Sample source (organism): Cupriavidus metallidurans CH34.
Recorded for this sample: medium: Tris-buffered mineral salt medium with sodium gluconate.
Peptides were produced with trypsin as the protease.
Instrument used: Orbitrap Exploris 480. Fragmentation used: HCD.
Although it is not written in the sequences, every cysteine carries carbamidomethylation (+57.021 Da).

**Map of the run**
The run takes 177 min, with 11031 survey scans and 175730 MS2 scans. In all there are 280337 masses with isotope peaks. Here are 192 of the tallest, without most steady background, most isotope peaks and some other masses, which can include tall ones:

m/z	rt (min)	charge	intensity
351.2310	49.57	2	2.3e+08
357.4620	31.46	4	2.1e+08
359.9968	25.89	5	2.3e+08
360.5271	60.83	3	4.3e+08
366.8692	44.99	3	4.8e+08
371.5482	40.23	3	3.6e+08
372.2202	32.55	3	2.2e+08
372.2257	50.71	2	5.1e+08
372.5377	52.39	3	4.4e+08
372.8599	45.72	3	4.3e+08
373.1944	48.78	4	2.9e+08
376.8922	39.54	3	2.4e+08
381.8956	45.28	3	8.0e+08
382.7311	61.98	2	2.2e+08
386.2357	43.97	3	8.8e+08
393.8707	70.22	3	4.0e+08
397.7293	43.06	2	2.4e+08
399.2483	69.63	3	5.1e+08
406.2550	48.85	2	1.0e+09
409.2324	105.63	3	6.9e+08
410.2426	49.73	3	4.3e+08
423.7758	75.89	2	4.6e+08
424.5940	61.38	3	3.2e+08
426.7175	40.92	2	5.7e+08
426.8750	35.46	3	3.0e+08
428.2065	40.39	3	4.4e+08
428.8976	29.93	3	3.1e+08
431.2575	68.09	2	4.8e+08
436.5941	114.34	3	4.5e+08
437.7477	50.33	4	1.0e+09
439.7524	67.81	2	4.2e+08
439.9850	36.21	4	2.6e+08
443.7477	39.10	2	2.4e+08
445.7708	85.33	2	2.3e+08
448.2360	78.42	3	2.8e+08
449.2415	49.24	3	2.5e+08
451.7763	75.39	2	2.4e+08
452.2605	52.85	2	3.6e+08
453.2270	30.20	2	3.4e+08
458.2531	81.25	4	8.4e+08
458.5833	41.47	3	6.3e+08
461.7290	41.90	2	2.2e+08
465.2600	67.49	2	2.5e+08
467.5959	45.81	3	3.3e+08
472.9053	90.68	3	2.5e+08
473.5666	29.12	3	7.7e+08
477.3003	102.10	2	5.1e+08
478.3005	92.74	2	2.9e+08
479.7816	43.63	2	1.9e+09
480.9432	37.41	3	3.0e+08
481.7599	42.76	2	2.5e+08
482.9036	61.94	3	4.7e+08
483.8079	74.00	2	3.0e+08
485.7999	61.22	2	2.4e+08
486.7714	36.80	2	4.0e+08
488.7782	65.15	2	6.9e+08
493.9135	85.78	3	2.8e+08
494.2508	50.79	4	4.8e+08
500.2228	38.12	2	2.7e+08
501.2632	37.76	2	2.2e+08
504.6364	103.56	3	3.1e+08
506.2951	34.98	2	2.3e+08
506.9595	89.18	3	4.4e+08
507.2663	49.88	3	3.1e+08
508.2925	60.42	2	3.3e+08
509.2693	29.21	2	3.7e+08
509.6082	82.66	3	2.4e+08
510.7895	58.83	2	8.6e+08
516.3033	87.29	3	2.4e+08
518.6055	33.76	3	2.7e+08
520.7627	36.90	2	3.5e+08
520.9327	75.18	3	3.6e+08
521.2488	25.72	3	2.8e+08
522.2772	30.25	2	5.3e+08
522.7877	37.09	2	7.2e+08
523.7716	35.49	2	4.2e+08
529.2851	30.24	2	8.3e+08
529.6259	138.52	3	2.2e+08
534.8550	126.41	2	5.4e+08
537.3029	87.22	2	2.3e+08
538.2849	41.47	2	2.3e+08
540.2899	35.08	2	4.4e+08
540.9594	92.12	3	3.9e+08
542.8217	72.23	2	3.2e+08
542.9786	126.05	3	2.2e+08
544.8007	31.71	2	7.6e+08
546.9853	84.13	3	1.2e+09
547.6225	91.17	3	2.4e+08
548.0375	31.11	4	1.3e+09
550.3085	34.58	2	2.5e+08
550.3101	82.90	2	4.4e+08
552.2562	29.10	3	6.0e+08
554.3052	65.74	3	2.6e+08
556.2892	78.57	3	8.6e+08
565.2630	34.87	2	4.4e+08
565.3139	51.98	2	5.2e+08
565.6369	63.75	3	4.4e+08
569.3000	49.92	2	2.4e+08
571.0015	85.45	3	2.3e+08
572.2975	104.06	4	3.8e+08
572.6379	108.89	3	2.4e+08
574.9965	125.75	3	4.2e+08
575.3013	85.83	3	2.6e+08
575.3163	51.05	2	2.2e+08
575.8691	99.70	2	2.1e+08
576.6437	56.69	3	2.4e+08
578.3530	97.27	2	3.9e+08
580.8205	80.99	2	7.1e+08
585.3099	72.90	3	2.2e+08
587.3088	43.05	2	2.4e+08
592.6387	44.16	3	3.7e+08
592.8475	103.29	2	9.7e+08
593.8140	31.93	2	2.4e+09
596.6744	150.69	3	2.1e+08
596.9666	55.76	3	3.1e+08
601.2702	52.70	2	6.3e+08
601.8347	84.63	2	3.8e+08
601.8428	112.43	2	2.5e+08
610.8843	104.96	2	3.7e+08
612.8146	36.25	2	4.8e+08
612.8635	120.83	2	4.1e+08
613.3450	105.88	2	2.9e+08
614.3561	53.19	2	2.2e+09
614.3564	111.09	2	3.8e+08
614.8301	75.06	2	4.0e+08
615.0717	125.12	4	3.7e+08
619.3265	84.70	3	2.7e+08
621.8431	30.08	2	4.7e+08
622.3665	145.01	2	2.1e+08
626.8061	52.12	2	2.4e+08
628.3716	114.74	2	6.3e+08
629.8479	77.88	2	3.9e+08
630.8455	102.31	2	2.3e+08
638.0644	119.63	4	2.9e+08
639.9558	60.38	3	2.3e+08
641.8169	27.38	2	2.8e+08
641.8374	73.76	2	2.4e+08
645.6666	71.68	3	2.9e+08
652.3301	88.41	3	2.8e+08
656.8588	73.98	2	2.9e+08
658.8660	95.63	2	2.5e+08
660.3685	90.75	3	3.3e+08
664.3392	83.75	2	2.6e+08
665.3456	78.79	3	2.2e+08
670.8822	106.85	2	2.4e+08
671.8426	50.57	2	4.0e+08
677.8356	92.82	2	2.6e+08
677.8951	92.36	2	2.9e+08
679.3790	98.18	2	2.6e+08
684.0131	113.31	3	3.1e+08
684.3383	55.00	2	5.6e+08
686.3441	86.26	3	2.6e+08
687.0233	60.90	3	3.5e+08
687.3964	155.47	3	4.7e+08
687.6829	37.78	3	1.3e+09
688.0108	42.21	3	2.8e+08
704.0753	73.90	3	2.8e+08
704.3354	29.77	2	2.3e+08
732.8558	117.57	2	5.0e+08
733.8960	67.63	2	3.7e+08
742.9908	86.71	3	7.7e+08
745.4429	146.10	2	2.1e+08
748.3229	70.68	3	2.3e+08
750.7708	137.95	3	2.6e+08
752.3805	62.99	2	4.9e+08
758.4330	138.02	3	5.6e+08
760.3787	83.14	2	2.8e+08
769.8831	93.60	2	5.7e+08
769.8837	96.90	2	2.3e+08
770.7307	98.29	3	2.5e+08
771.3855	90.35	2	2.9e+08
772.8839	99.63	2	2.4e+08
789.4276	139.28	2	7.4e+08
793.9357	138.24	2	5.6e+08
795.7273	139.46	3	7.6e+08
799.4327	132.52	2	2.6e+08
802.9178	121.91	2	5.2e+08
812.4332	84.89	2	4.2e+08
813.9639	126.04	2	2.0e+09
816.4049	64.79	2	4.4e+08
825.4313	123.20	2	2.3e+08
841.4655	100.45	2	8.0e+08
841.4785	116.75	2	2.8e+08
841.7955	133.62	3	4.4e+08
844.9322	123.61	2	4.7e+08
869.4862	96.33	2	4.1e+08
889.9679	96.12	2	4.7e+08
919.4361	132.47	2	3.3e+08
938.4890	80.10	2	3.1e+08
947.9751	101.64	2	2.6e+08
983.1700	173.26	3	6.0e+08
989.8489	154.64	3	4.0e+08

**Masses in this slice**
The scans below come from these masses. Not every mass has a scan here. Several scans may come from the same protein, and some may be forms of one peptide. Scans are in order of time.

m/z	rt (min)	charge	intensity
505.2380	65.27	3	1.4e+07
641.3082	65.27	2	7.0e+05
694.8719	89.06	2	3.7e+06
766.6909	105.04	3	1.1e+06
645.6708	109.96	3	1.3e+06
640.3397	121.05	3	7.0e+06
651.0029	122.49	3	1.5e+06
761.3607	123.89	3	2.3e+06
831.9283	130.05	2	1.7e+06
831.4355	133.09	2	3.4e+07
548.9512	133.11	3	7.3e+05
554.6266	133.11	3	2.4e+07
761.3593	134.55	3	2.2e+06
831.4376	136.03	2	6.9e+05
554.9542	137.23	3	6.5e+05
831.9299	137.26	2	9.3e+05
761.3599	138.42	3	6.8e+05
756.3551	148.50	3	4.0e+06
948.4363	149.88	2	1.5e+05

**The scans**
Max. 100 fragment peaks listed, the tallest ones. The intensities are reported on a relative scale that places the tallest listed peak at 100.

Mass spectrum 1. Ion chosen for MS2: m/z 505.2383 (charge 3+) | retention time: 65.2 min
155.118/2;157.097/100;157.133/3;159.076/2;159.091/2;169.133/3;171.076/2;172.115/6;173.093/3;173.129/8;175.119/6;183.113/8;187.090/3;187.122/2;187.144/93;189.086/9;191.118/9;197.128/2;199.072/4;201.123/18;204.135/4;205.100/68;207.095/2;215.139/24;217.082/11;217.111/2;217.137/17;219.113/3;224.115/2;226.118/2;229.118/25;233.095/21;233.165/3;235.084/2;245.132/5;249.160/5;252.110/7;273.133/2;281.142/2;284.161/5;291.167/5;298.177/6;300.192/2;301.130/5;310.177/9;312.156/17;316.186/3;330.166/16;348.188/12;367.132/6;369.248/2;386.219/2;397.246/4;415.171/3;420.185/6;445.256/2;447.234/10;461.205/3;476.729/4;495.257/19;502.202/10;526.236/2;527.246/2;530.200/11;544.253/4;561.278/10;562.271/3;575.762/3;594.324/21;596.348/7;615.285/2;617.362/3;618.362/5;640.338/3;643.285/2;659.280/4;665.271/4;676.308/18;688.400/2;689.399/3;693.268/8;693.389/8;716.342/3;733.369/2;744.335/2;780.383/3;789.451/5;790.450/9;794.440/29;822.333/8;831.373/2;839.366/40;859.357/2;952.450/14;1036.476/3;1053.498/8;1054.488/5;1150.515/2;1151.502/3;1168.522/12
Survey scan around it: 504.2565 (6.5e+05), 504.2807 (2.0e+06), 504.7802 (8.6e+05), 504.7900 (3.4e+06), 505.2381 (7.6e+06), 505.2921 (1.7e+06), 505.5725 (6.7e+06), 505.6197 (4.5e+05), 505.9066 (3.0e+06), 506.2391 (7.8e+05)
Plausible peptides:
#1 TMIDTLYDNHYK, 99%
Labelled peaks: 205.10 a2, 233.10 b2, 281.14 y4^2+, 310.18 y2, 312.16 int(IDT-18), 330.17 int(IDT), 367.13 int(DNH), 415.17 int(NHY), 420.19 y6^2+, 447.23 y3, 461.21 b4, 476.73 y7^2+, 530.20 int(YDNH), 561.28 y4, 575.76 y9-18^2+, 659.28 y5-17, 676.31 y5, 822.33 y6-17, 839.37 y6, 952.45 y7, 1036.48 y8-17, 1053.50 y8, 1150.52 y9-18, 1151.50 y9-17, 1168.52 y9

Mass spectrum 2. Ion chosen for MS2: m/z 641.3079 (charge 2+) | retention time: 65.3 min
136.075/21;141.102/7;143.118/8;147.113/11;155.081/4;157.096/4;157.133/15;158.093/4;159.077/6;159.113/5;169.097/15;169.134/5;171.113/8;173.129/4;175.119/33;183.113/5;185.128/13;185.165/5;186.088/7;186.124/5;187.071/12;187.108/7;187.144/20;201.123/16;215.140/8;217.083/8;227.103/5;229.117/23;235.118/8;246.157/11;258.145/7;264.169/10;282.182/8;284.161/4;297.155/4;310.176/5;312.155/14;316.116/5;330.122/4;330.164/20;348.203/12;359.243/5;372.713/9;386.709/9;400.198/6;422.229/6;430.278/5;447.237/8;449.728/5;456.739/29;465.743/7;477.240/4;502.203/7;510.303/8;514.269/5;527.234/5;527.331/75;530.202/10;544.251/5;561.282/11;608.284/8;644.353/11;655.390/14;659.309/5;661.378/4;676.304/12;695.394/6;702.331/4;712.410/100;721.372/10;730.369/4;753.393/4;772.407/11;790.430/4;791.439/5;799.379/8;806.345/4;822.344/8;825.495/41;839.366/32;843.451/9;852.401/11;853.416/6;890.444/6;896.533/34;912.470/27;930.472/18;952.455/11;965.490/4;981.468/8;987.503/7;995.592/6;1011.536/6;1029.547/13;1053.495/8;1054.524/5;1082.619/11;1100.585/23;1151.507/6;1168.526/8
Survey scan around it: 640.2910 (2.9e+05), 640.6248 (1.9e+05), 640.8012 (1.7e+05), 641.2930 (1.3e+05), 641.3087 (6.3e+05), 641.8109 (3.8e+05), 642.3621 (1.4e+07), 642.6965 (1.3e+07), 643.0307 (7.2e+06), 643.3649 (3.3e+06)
Relative to scan 1, the neutral mass is about 232.09 Da lighter. The two peak together, so the shorter may have broken off the longer in the ion source. Recurring here: that scan's y2, y3, y4, y5, y6, y7, y8 and y9. Shifted by that mass: scan 1's b4 to 229.12 (b2 here).
Plausible peptides:
#1 IDTLYDNHYK, 99%
Labelled peaks: 136.08 imm(Y), 147.11 y1, 201.12 a2, 229.12 b2, 310.18 y2, 312.16 b3-18, 330.16 b3, 447.24 y3, 544.25 y4-17, 561.28 y4, 676.30 y5, 822.34 y6-17, 839.37 y6, 952.46 y7, 1053.50 y8, 1151.51 y9-17, 1168.53 y9

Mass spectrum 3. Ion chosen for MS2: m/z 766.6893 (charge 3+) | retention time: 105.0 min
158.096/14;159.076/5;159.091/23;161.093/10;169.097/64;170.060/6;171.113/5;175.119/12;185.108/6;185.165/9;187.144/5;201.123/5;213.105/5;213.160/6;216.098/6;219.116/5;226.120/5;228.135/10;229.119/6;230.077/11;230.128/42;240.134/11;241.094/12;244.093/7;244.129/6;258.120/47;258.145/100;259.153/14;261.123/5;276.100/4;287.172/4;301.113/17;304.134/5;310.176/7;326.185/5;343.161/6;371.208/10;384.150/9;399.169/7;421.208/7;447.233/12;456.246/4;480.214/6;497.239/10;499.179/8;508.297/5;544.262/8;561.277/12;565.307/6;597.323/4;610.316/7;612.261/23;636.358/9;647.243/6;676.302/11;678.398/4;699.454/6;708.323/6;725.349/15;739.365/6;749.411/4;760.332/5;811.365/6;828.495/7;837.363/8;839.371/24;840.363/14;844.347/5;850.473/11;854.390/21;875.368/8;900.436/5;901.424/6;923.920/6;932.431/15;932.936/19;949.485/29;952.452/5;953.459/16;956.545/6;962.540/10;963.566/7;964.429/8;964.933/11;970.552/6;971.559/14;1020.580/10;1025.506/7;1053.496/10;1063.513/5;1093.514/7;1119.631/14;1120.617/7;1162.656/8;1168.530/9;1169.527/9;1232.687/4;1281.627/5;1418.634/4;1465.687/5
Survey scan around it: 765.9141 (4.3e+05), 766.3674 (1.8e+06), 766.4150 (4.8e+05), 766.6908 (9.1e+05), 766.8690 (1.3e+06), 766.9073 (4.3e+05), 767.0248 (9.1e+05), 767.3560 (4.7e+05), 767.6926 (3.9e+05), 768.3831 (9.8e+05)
Compared with scan 1, the neutral mass is about 784.35 Da heavier. Recurring here: that scan's y2, y3, y4, y5, y6, y7, y8 and y9.
Plausible peptides:
#1 WALPGPM(ox)TM(ox)IDTLYDNHYK, 99%
Labelled peaks: 159.09 imm(W), 230.13 a2, 258.12 b2, 310.18 y2, 371.21 b3, 399.17 int(PGPM(ox)), 447.23 y3, 544.26 y4-17, 561.28 y4, 676.30 y5, 839.37 y6, 932.43 y16-64^2+, 932.94 y16-64^2+ isotope, 952.45 y7, 964.43 y16^2+, 964.93 y16^2+ isotope, 1053.50 y8, 1168.53 y9, 1169.53 y9 isotope, 1281.63 y10, 1465.69 y12-64
Probable co-eluting peptide: DPDGNLIEVASYPAA, 2+, precursor 766.37. Ions: 161.09 y2, 258.15 y3, 421.21 y4, 499.18 b5, 612.26 b6, 725.35 b7, 854.39 b8, 953.46 b9

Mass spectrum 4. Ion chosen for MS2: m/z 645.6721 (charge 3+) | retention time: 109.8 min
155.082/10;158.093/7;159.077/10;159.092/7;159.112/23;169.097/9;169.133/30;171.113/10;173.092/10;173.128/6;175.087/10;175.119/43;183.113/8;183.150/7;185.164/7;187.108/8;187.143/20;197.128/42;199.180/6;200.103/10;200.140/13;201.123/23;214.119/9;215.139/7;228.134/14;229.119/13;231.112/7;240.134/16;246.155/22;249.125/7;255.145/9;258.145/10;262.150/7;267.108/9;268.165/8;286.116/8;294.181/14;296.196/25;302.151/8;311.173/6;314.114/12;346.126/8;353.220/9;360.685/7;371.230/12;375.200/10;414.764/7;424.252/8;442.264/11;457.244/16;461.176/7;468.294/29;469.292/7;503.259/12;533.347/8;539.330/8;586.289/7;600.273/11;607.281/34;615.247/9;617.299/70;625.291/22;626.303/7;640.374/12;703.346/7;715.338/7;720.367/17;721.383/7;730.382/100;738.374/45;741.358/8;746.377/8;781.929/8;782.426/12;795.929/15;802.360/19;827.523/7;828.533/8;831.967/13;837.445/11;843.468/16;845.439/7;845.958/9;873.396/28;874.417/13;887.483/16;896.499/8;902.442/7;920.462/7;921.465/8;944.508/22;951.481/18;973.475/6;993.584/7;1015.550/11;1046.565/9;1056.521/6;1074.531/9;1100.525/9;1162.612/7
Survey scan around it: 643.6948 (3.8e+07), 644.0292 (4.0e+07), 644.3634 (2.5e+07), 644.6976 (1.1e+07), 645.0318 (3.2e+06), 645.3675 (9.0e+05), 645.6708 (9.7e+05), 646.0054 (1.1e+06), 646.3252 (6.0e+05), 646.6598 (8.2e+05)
Plausible peptides:
#1 EKLAW(ox)EFATILNQEAR, 70%
Labelled peaks: 158.09 y1-17, 159.09 imm(W), 175.12 y1, 240.13 b2-18, 246.16 y2, 258.15 b2, 353.22 b3-18, 371.23 b3, 375.20 y3, 424.25 b4-18, 442.26 b4, 503.26 y4, 600.27 y5-17, 617.30 y5, 730.38 y6, 738.37 y12-18^2+, 843.47 y7, 845.44 b14^2+, 902.44 b7-18, 920.46 b7, 921.47 b7 isotope, 944.51 y8, 973.48 b8-18, 1015.55 y9, 1074.53 b9-18, 1162.61 y10

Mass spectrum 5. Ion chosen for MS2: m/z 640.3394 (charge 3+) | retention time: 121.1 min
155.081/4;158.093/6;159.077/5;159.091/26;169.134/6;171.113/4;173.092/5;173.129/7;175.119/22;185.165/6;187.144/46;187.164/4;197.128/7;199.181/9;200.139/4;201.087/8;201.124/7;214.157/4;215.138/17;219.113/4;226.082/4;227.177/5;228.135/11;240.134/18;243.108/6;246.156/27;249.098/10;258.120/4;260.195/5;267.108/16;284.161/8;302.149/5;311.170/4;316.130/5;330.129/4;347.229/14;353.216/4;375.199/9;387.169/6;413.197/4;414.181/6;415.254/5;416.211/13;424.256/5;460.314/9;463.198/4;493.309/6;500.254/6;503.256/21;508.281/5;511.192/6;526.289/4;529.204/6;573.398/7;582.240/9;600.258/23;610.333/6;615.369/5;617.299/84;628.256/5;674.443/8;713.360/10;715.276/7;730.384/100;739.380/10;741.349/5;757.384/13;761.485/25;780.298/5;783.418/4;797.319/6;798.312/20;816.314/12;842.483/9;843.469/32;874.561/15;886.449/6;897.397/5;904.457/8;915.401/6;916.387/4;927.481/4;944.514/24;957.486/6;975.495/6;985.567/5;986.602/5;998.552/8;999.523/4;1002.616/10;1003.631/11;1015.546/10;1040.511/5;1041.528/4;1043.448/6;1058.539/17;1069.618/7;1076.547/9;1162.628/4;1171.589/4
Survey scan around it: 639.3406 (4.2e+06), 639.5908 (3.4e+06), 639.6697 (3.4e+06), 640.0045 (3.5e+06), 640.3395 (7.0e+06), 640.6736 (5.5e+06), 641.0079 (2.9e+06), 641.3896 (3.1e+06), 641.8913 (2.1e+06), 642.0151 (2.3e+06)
Plausible peptides:
#1 EKLAWEFATILNQEAR, 99%
Labelled peaks: 155.08 int(AT-18), 158.09 y1-17, 159.09 imm(W), 173.09 int(AT), 175.12 y1, 187.14 int(TI-28), 197.13 int(TI-18), 199.18 int(IL-28), 200.14 int(LN-28), 201.09 int(EA), 215.14 int(TI), 219.11 int(FA), 227.18 int(IL), 228.14 int(LN), 240.13 b2-18, 243.11 int(NQ), 246.16 y2, 316.13 int(WE), 353.22 b3-18, 375.20 y3, 424.26 b4-18, 463.20 int(WEF), 500.25 int(LAWE), 503.26 y4, 508.28 y9^2+, 610.33 b5-18, 617.30 y5, 713.36 y6-17, 730.38 y6, 739.38 y12^2+, 757.38 b6, 843.47 y7, 886.45 b7-18, 904.46 b7, 927.48 y8-17, 944.51 y8, 957.49 b8-18, 975.50 b8, 1015.55 y9, 1058.54 b9-18, 1076.55 b9, 1162.63 y10
Probable co-eluting peptide: EHFDANTVQLSTLLSIK, 3+, precursor 639.34. Ions: 260.20 y2, 267.11 b2, 347.23 y3, 460.31 y4, 529.20 b4, 573.40 y5, 674.44 y6, 874.56 y8, 1002.62 y9

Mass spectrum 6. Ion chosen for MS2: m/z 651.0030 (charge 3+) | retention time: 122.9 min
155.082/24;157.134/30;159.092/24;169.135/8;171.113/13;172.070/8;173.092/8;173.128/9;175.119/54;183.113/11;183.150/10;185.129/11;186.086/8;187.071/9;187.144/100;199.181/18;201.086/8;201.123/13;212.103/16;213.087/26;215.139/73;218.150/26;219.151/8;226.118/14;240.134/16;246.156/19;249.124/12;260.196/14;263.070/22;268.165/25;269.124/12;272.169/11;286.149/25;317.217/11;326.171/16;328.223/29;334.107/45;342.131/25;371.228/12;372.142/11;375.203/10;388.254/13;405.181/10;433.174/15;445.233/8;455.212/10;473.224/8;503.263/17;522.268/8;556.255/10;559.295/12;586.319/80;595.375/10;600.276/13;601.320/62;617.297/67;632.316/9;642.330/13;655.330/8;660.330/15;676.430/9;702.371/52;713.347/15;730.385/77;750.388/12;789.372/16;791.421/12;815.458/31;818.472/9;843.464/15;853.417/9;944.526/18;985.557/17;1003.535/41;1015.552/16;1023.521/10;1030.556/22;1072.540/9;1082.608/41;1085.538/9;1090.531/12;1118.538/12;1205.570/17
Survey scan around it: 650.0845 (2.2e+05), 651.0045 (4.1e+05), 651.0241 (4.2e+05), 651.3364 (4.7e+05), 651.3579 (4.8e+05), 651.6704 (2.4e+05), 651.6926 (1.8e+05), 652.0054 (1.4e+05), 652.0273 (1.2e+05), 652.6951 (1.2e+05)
Compared with scan 5, this peptide measures about 31.99 Da heavier. Shared peaks include that scan's y2, y3, y4, y5, y6, y7, y8 and y9. Shifted by that mass: that scan's b6 to 789.37.
Plausible peptides:
#1 EKLAW(diox)EFATILNQEAR, 90%
Labelled peaks: 159.09 imm(W), 175.12 y1, 240.13 b2-18, 246.16 y2, 328.22 int(TIL), 371.23 b3, 375.20 y3, 503.26 y4, 600.28 y5-17, 617.30 y5, 642.33 b5-18, 660.33 b5, 713.35 y6-17, 730.39 y6, 789.37 b6, 843.46 y7, 853.42 b14^2+, 944.53 y8, 1015.55 y9, 1090.53 b9-18

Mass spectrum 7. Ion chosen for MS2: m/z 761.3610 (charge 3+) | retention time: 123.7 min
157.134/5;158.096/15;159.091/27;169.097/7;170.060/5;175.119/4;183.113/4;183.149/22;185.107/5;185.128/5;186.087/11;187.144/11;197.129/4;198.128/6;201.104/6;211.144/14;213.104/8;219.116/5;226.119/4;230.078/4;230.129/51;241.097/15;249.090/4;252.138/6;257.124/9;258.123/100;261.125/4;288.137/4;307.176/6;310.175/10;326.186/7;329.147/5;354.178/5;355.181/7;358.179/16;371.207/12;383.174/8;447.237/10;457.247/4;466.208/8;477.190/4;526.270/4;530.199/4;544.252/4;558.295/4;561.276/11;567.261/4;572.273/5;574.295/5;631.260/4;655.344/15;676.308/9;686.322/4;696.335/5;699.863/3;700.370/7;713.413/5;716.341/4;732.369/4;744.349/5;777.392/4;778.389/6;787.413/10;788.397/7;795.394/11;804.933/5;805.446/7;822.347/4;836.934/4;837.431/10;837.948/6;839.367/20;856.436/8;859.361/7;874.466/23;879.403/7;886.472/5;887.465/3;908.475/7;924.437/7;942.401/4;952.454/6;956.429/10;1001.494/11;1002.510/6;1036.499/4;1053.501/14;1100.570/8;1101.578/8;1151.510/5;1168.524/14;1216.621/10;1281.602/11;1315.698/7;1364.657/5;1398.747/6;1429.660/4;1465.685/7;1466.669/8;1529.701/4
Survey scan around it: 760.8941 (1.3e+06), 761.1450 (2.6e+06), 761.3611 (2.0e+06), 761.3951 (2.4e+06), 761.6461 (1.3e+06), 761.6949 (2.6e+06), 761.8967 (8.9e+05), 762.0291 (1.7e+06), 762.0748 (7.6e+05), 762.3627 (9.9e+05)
Relative to scan 3, this peptide measures about 15.98 Da lighter. Recurring here: scan 3's y3, y4, y5, y6, y7, y8, y9 and y10. Shifted by that mass, divided by the ion's charge: scan 3's y16^2+ to 956.43.
Plausible peptides:
#1 WALPGPMTM(ox)IDTLYDNHYK, 80%
#2 WALPGPM(ox)TMIDTLYDNHYK, 20%
Too few site-determining ions to place the modification firmly.
Labelled peaks (top candidate): 159.09 imm(W), 230.13 a2, 258.12 b2, 310.18 y2, 371.21 b3, 383.17 int(PGPM), 447.24 y3, 530.20 int(YDNH), 544.25 y4-17, 561.28 y4, 631.26 int(PGPMTM(ox)), 676.31 y5, 822.35 y6-17, 839.37 y6, 879.40 y14^2+, 924.44 y16-64^2+, 952.45 y7, 956.43 y16^2+, 1053.50 y8, 1151.51 y9-17, 1168.52 y9, 1281.60 y10, 1465.69 y12-64, 1529.70 y12

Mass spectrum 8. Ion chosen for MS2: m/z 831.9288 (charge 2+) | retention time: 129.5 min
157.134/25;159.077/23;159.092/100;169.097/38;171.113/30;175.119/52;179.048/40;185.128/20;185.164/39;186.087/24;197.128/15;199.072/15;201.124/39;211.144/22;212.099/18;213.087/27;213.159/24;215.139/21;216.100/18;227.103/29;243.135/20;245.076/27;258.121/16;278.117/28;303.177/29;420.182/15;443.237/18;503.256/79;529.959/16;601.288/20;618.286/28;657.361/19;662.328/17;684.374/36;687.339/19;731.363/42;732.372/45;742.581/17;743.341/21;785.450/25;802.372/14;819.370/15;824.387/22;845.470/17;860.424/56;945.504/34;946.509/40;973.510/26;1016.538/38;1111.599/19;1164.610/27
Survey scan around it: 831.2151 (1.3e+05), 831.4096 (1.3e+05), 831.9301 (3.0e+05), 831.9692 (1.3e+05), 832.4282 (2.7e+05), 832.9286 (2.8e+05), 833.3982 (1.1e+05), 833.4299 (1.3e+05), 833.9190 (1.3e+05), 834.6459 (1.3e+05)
Plausible peptides:
#1 LAWEFATILN(deam)QEAR, 98%
Labelled peaks: 157.13 a2, 159.09 imm(W), 175.12 y1, 185.13 b2, 503.26 y4, 618.29 y5, 731.36 y6, 945.50 y8, 946.51 y8 isotope, 1016.54 y9

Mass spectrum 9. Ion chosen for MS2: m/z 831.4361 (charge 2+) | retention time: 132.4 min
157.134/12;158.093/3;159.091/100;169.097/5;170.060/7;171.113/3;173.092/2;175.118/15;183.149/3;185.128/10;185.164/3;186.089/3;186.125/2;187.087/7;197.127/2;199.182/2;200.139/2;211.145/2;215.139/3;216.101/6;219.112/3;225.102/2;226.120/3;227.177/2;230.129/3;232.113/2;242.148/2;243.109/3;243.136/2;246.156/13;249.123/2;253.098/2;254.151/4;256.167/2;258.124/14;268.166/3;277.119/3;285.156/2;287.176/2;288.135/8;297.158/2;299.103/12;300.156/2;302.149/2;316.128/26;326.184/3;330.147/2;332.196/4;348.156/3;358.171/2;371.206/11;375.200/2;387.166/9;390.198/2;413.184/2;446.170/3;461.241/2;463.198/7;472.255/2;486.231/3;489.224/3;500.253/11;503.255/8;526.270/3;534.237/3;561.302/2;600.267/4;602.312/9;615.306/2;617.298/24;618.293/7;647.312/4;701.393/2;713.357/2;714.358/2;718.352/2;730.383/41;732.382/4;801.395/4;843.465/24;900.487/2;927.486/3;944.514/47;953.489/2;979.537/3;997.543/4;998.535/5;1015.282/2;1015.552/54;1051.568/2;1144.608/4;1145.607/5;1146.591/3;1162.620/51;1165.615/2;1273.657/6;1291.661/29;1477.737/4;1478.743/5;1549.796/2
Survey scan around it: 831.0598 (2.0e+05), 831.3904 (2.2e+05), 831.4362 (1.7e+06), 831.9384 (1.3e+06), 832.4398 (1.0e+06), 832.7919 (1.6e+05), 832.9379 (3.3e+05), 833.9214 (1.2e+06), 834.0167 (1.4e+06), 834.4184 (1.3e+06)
Against scan 8, the neutral mass is about 0.99 Da lighter. Shared peaks include scan 8's b2, y1 and y4. Moved by the same mass: scan 8's y5 to 617.30, y6 to 730.38, y8 to 944.51, y9 to 1015.55.
Plausible peptides:
#1 LAWEFATILNQEAR, 99%
Labelled peaks: 157.13 a2, 158.09 y1-17, 159.09 imm(W), 173.09 int(AT), 175.12 y1, 185.13 b2, 197.13 int(TI-18), 215.14 int(TI), 219.11 int(FA), 230.13 int(AW-28), 243.11 int(NQ), 246.16 y2, 249.12 int(EF-28), 258.12 int(AW), 277.12 int(EF), 288.14 int(WE-28), 316.13 int(WE), 348.16 int(EFA), 358.17 y3-17, 371.21 b3, 375.20 y3, 387.17 int(AWE), 463.20 int(WEF), 472.26 a4, 486.23 y4-17, 500.25 b4, 503.26 y4, 534.24 int(AWEF), 600.27 y5-17, 617.30 y5, 647.31 b5, 713.36 y6-17, 718.35 b6, 730.38 y6, 801.40 b7-18, 843.47 y7, 927.49 y8-17, 944.51 y8, 997.54 y9-18, 1015.55 y9, 1144.61 y10-18, 1145.61 y10-18 isotope, 1162.62 y10, 1273.66 y11-18, 1291.66 y11, 1477.74 y12, 1478.74 y12 isotope

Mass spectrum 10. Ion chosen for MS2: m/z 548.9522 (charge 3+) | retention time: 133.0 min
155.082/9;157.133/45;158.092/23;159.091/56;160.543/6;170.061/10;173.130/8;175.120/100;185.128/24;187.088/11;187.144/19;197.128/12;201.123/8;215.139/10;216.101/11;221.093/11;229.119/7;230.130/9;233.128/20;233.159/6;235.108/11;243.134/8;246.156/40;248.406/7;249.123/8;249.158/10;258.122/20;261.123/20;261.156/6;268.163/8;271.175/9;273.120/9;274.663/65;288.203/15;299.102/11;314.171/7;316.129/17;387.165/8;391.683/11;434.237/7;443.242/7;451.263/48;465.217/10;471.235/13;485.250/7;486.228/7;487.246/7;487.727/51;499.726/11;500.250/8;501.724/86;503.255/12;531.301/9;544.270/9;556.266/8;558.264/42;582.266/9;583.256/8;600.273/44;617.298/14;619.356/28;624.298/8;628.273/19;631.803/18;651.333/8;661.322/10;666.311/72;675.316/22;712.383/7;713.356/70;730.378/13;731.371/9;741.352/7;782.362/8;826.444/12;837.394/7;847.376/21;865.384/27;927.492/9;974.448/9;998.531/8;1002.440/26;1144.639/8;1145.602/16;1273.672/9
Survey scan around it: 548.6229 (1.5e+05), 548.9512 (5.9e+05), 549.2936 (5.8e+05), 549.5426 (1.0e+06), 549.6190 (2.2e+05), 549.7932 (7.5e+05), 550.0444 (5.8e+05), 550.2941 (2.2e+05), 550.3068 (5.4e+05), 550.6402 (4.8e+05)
Plausible peptides: unidentified

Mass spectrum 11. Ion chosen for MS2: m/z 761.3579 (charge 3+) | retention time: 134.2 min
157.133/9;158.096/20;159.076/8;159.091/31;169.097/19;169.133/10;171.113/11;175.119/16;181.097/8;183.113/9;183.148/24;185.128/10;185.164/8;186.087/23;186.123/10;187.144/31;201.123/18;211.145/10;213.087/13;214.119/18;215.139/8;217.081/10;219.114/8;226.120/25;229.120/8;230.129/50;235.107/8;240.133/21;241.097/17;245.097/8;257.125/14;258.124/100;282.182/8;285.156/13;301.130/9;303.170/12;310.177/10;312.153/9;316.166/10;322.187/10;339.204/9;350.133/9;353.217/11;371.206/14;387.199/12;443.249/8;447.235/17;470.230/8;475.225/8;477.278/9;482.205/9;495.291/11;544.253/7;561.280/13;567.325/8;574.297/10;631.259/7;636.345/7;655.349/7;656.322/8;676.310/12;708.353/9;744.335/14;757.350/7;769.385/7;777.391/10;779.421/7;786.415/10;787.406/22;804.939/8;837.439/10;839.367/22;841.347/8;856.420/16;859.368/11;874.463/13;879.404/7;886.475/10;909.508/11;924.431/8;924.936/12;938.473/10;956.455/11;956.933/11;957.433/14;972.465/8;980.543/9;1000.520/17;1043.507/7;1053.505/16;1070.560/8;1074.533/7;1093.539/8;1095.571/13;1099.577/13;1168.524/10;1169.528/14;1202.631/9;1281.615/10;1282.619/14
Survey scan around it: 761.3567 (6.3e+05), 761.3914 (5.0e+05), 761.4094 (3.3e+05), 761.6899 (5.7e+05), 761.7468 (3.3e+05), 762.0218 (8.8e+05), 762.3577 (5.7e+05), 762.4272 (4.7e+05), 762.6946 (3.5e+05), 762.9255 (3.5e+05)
Against scan 3, the neutral mass is about 15.99 Da lighter. The peaks in common include scan 3's y2, y3, y4, y5, y6, y8, y9 and y10.
Plausible peptides:
#1 WALPGPM(ox)TMIDTLYDNHYK, 70%
#2 WALPGPMTM(ox)IDTLYDNHYK, 25%
Too few site-determining ions to place the modification firmly.
Labelled peaks (top candidate): 159.09 imm(W), 230.13 a2, 258.12 b2, 282.18 int(ALP), 310.18 y2, 339.20 int(ALPG), 371.21 b3, 443.25 int(IDTL), 447.24 y3, 544.25 y4-17, 561.28 y4, 631.26 int(PGPM(ox)TM), 676.31 y5, 757.35 y12^2+, 769.39 b7, 839.37 y6, 879.40 y14^2+, 1053.51 y8, 1168.52 y9, 1169.53 y9 isotope, 1281.62 y10, 1282.62 y10 isotope

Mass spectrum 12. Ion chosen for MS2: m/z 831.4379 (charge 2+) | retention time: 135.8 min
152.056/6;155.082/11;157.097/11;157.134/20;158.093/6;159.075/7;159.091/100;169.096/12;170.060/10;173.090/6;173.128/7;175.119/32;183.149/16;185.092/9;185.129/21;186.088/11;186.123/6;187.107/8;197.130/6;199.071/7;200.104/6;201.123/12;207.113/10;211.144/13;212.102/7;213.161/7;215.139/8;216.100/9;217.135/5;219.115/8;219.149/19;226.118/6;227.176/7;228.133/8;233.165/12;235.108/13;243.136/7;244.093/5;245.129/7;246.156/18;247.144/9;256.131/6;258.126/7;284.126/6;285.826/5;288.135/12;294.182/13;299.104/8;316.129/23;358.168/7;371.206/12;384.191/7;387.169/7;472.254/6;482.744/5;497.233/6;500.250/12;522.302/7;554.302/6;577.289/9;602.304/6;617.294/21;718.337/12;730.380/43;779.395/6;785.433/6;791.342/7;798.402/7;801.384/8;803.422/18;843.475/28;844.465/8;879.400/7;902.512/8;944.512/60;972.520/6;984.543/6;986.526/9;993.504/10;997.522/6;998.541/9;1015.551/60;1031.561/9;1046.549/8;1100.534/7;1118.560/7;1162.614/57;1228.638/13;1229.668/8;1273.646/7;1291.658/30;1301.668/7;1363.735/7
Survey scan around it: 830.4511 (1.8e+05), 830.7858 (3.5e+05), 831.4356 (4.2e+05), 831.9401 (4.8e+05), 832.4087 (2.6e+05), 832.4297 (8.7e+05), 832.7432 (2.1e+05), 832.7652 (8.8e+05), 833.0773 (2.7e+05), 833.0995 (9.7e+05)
The same precursor as scan 9, but 3 min later. Recurring here: that scan's y2, y5, y6, y7, y8, y9, y10 and y11.
Plausible peptides:
#1 LAWEFATILNQEAR, 99%
Labelled peaks: 155.08 int(AT-18), 157.13 a2, 158.09 y1-17, 159.09 imm(W), 173.09 int(AT), 175.12 y1, 185.13 b2, 215.14 int(TI), 227.18 int(IL), 228.13 int(LN), 246.16 y2, 288.14 int(WE-28), 316.13 int(WE), 358.17 y3-17, 371.21 b3, 472.25 a4, 500.25 b4, 617.29 y5, 730.38 y6, 801.38 b7-18, 843.48 y7, 944.51 y8, 1015.55 y9, 1162.61 y10, 1273.65 y11-18, 1291.66 y11

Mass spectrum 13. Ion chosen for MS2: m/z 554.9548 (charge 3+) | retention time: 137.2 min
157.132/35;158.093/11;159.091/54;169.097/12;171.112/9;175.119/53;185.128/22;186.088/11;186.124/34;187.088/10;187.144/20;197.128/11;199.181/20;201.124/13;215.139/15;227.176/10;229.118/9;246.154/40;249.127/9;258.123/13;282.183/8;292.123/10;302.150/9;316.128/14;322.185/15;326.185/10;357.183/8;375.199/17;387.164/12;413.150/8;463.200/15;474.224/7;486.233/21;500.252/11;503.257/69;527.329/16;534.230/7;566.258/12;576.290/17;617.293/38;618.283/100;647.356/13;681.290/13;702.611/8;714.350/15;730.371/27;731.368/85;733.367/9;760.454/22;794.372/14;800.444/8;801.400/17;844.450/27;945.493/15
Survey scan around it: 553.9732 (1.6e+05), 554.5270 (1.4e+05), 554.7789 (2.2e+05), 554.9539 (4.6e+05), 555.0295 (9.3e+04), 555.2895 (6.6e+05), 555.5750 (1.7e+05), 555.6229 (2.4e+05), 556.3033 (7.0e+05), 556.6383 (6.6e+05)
Same neutral mass as scan 8, at another charge, but 8 min later. Recurring here: that scan's b2, y1, y4, y5, y6 and y8.
Plausible peptides:
#1 LAWEFATILN(deam)QEAR, 98%
Labelled peaks: 157.13 a2, 158.09 y1-17, 159.09 imm(W), 175.12 y1, 185.13 b2, 187.14 int(TI-28), 197.13 int(TI-18), 199.18 int(IL-28), 201.12 int(LN(deam)-28), 215.14 int(TI), 227.18 int(IL), 229.12 int(LN(deam)), 246.15 y2, 258.12 int(AW), 316.13 int(WE), 375.20 y3, 387.16 int(AWE), 463.20 int(WEF), 486.23 y4-17, 500.25 b4, 503.26 y4, 534.23 int(AWEF), 618.28 y5, 731.37 y6, 844.45 y7, 945.49 y8

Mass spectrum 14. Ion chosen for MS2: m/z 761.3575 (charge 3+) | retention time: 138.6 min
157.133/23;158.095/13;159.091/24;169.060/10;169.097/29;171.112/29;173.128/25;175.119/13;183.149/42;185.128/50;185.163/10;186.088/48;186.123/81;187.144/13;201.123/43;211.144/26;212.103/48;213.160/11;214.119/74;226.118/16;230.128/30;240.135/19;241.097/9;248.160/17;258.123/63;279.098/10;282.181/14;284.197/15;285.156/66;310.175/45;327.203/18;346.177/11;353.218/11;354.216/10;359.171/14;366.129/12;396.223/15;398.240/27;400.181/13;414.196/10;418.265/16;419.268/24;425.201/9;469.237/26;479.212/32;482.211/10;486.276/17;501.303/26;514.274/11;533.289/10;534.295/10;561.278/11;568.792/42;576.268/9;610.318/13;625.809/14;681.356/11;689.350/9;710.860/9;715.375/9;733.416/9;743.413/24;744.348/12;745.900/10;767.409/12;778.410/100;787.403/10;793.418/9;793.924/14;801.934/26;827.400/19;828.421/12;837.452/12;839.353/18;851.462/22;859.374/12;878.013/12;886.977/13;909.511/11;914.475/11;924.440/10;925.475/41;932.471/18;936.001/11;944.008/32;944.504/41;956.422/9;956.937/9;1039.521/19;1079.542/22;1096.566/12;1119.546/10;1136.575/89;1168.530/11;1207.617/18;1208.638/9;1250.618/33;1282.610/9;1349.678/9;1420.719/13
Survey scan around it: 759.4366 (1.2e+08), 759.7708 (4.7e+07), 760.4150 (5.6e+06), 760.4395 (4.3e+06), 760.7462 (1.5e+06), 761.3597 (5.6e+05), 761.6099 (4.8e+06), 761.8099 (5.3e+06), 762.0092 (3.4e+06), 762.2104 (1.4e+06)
Relative to scan 3, this peptide measures about 16.00 Da lighter. The peaks in common include that scan's b2, y2, y4, y6 and y9. Moved by the same mass, divided by the ion's charge: scan 3's y16^2+ to 956.42.
Plausible peptides:
#1 WALPGPMTM(ox)IDTLYDNHYK, 60%
#2 WALPGPM(ox)TMIDTLYDNHYK, 30%
Too few site-determining ions to place the modification firmly.
Labelled peaks (top candidate): 159.09 imm(W), 230.13 a2, 258.12 b2, 310.18 y2, 561.28 y4, 839.35 y6, 956.42 y16^2+, 1168.53 y9

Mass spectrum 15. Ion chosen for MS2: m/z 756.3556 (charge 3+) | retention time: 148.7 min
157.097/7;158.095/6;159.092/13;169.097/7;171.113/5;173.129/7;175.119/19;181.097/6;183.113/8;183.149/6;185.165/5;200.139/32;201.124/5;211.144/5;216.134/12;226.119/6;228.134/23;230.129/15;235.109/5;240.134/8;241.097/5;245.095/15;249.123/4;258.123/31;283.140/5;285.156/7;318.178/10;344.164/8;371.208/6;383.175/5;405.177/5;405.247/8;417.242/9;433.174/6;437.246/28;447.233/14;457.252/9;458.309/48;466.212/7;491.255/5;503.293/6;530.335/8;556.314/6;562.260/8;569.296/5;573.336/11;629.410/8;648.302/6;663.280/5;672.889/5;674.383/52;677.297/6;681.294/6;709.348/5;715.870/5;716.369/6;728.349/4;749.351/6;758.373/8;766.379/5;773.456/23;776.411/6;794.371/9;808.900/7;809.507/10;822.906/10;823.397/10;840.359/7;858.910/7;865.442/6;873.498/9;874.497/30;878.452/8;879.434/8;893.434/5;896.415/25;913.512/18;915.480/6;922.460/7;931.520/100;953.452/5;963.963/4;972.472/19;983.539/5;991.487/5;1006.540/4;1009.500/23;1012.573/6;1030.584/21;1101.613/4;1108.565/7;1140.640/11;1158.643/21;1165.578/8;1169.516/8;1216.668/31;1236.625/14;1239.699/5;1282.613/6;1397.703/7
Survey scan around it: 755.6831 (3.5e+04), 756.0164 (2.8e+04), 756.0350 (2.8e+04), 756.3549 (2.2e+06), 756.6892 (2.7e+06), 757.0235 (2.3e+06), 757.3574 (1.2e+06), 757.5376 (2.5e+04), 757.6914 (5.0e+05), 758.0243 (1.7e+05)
Against scan 3, this peptide measures about 31.00 Da lighter. The peaks in common include scan 3's b2, b3 and y3.
Plausible peptides:
#1 WALPGPMTMIDTLYDN(deam)HYK, 90%
Labelled peaks: 159.09 imm(W), 230.13 a2, 258.12 b2, 371.21 b3, 447.23 y3, 562.26 y4, 677.30 y5, 840.36 y6, 953.45 y7, 1169.52 y9, 1282.61 y10

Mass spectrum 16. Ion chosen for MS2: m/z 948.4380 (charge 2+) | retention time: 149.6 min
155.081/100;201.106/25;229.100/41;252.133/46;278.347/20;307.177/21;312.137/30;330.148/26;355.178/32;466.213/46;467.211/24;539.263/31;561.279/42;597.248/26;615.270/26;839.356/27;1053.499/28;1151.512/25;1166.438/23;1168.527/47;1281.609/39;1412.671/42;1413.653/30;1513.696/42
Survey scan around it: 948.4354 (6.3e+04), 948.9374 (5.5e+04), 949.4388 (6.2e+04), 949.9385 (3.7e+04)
Relative to scan 1, this peptide measures about 382.17 Da heavier. Recurring here: that scan's y4, y6, y8 and y9. Shifted by that mass: scan 1's b2 to 615.27 (b6 here).
Plausible peptides:
#1 PGPMTMIDTLYDNHYK, 99%
Labelled peaks: 155.08 b2, 201.11 int(PM-28), 229.10 int(PM), 252.13 b3, 312.14 int(PMT-18), 330.15 int(PMT), 466.21 b5-18, 561.28 y4, 597.25 b6-18, 615.27 b6, 839.36 y6, 1053.50 y8, 1151.51 y9-17, 1168.53 y9, 1281.61 y10, 1513.70 y12

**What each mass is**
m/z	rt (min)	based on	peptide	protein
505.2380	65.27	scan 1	TMIDTLYDNHYK	metE
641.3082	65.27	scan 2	IDTLYDNHYK	metE
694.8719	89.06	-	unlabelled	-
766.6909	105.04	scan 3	WALPGPM(ox)TM(ox)IDTLYDNHYK	metE
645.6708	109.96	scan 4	EKLAW(ox)EFATILNQEAR (uncertain)	metE, if the peptide is right
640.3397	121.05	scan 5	EKLAWEFATILNQEAR	metE
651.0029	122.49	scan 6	EKLAW(diox)EFATILNQEAR	metE
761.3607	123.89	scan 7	WALPGPMTM(ox)IDTLYDNHYK (site uncertain)	metE
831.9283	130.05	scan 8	LAWEFATILN(deam)QEAR	metE
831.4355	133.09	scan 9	LAWEFATILNQEAR	metE
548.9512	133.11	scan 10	unlabelled	-
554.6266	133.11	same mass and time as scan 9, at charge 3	LAWEFATILNQEAR	metE
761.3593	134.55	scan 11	WALPGPM(ox)TMIDTLYDNHYK (site uncertain)	metE
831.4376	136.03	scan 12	LAWEFATILNQEAR	metE
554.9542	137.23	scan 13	LAWEFATILN(deam)QEAR	metE
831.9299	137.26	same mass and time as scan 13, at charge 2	LAWEFATILN(deam)QEAR	metE
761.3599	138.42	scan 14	WALPGPMTM(ox)IDTLYDNHYK (site uncertain)	metE
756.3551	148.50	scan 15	WALPGPMTMIDTLYDN(deam)HYK	metE
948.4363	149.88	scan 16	PGPMTMIDTLYDNHYK	metE

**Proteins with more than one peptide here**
- Scans 1, 2, 3, 5, 6, 7, 8, 9, 11, 12, 13, 14, 15 and 16: 6 peptides of 5-methyltetrahydropteroyltriglutamate-homocysteine methyltransferase (metE, Q1LD42). These scans cover residues 129-147 and 150-165 of its 342 residues. Scan 4 may belong here too.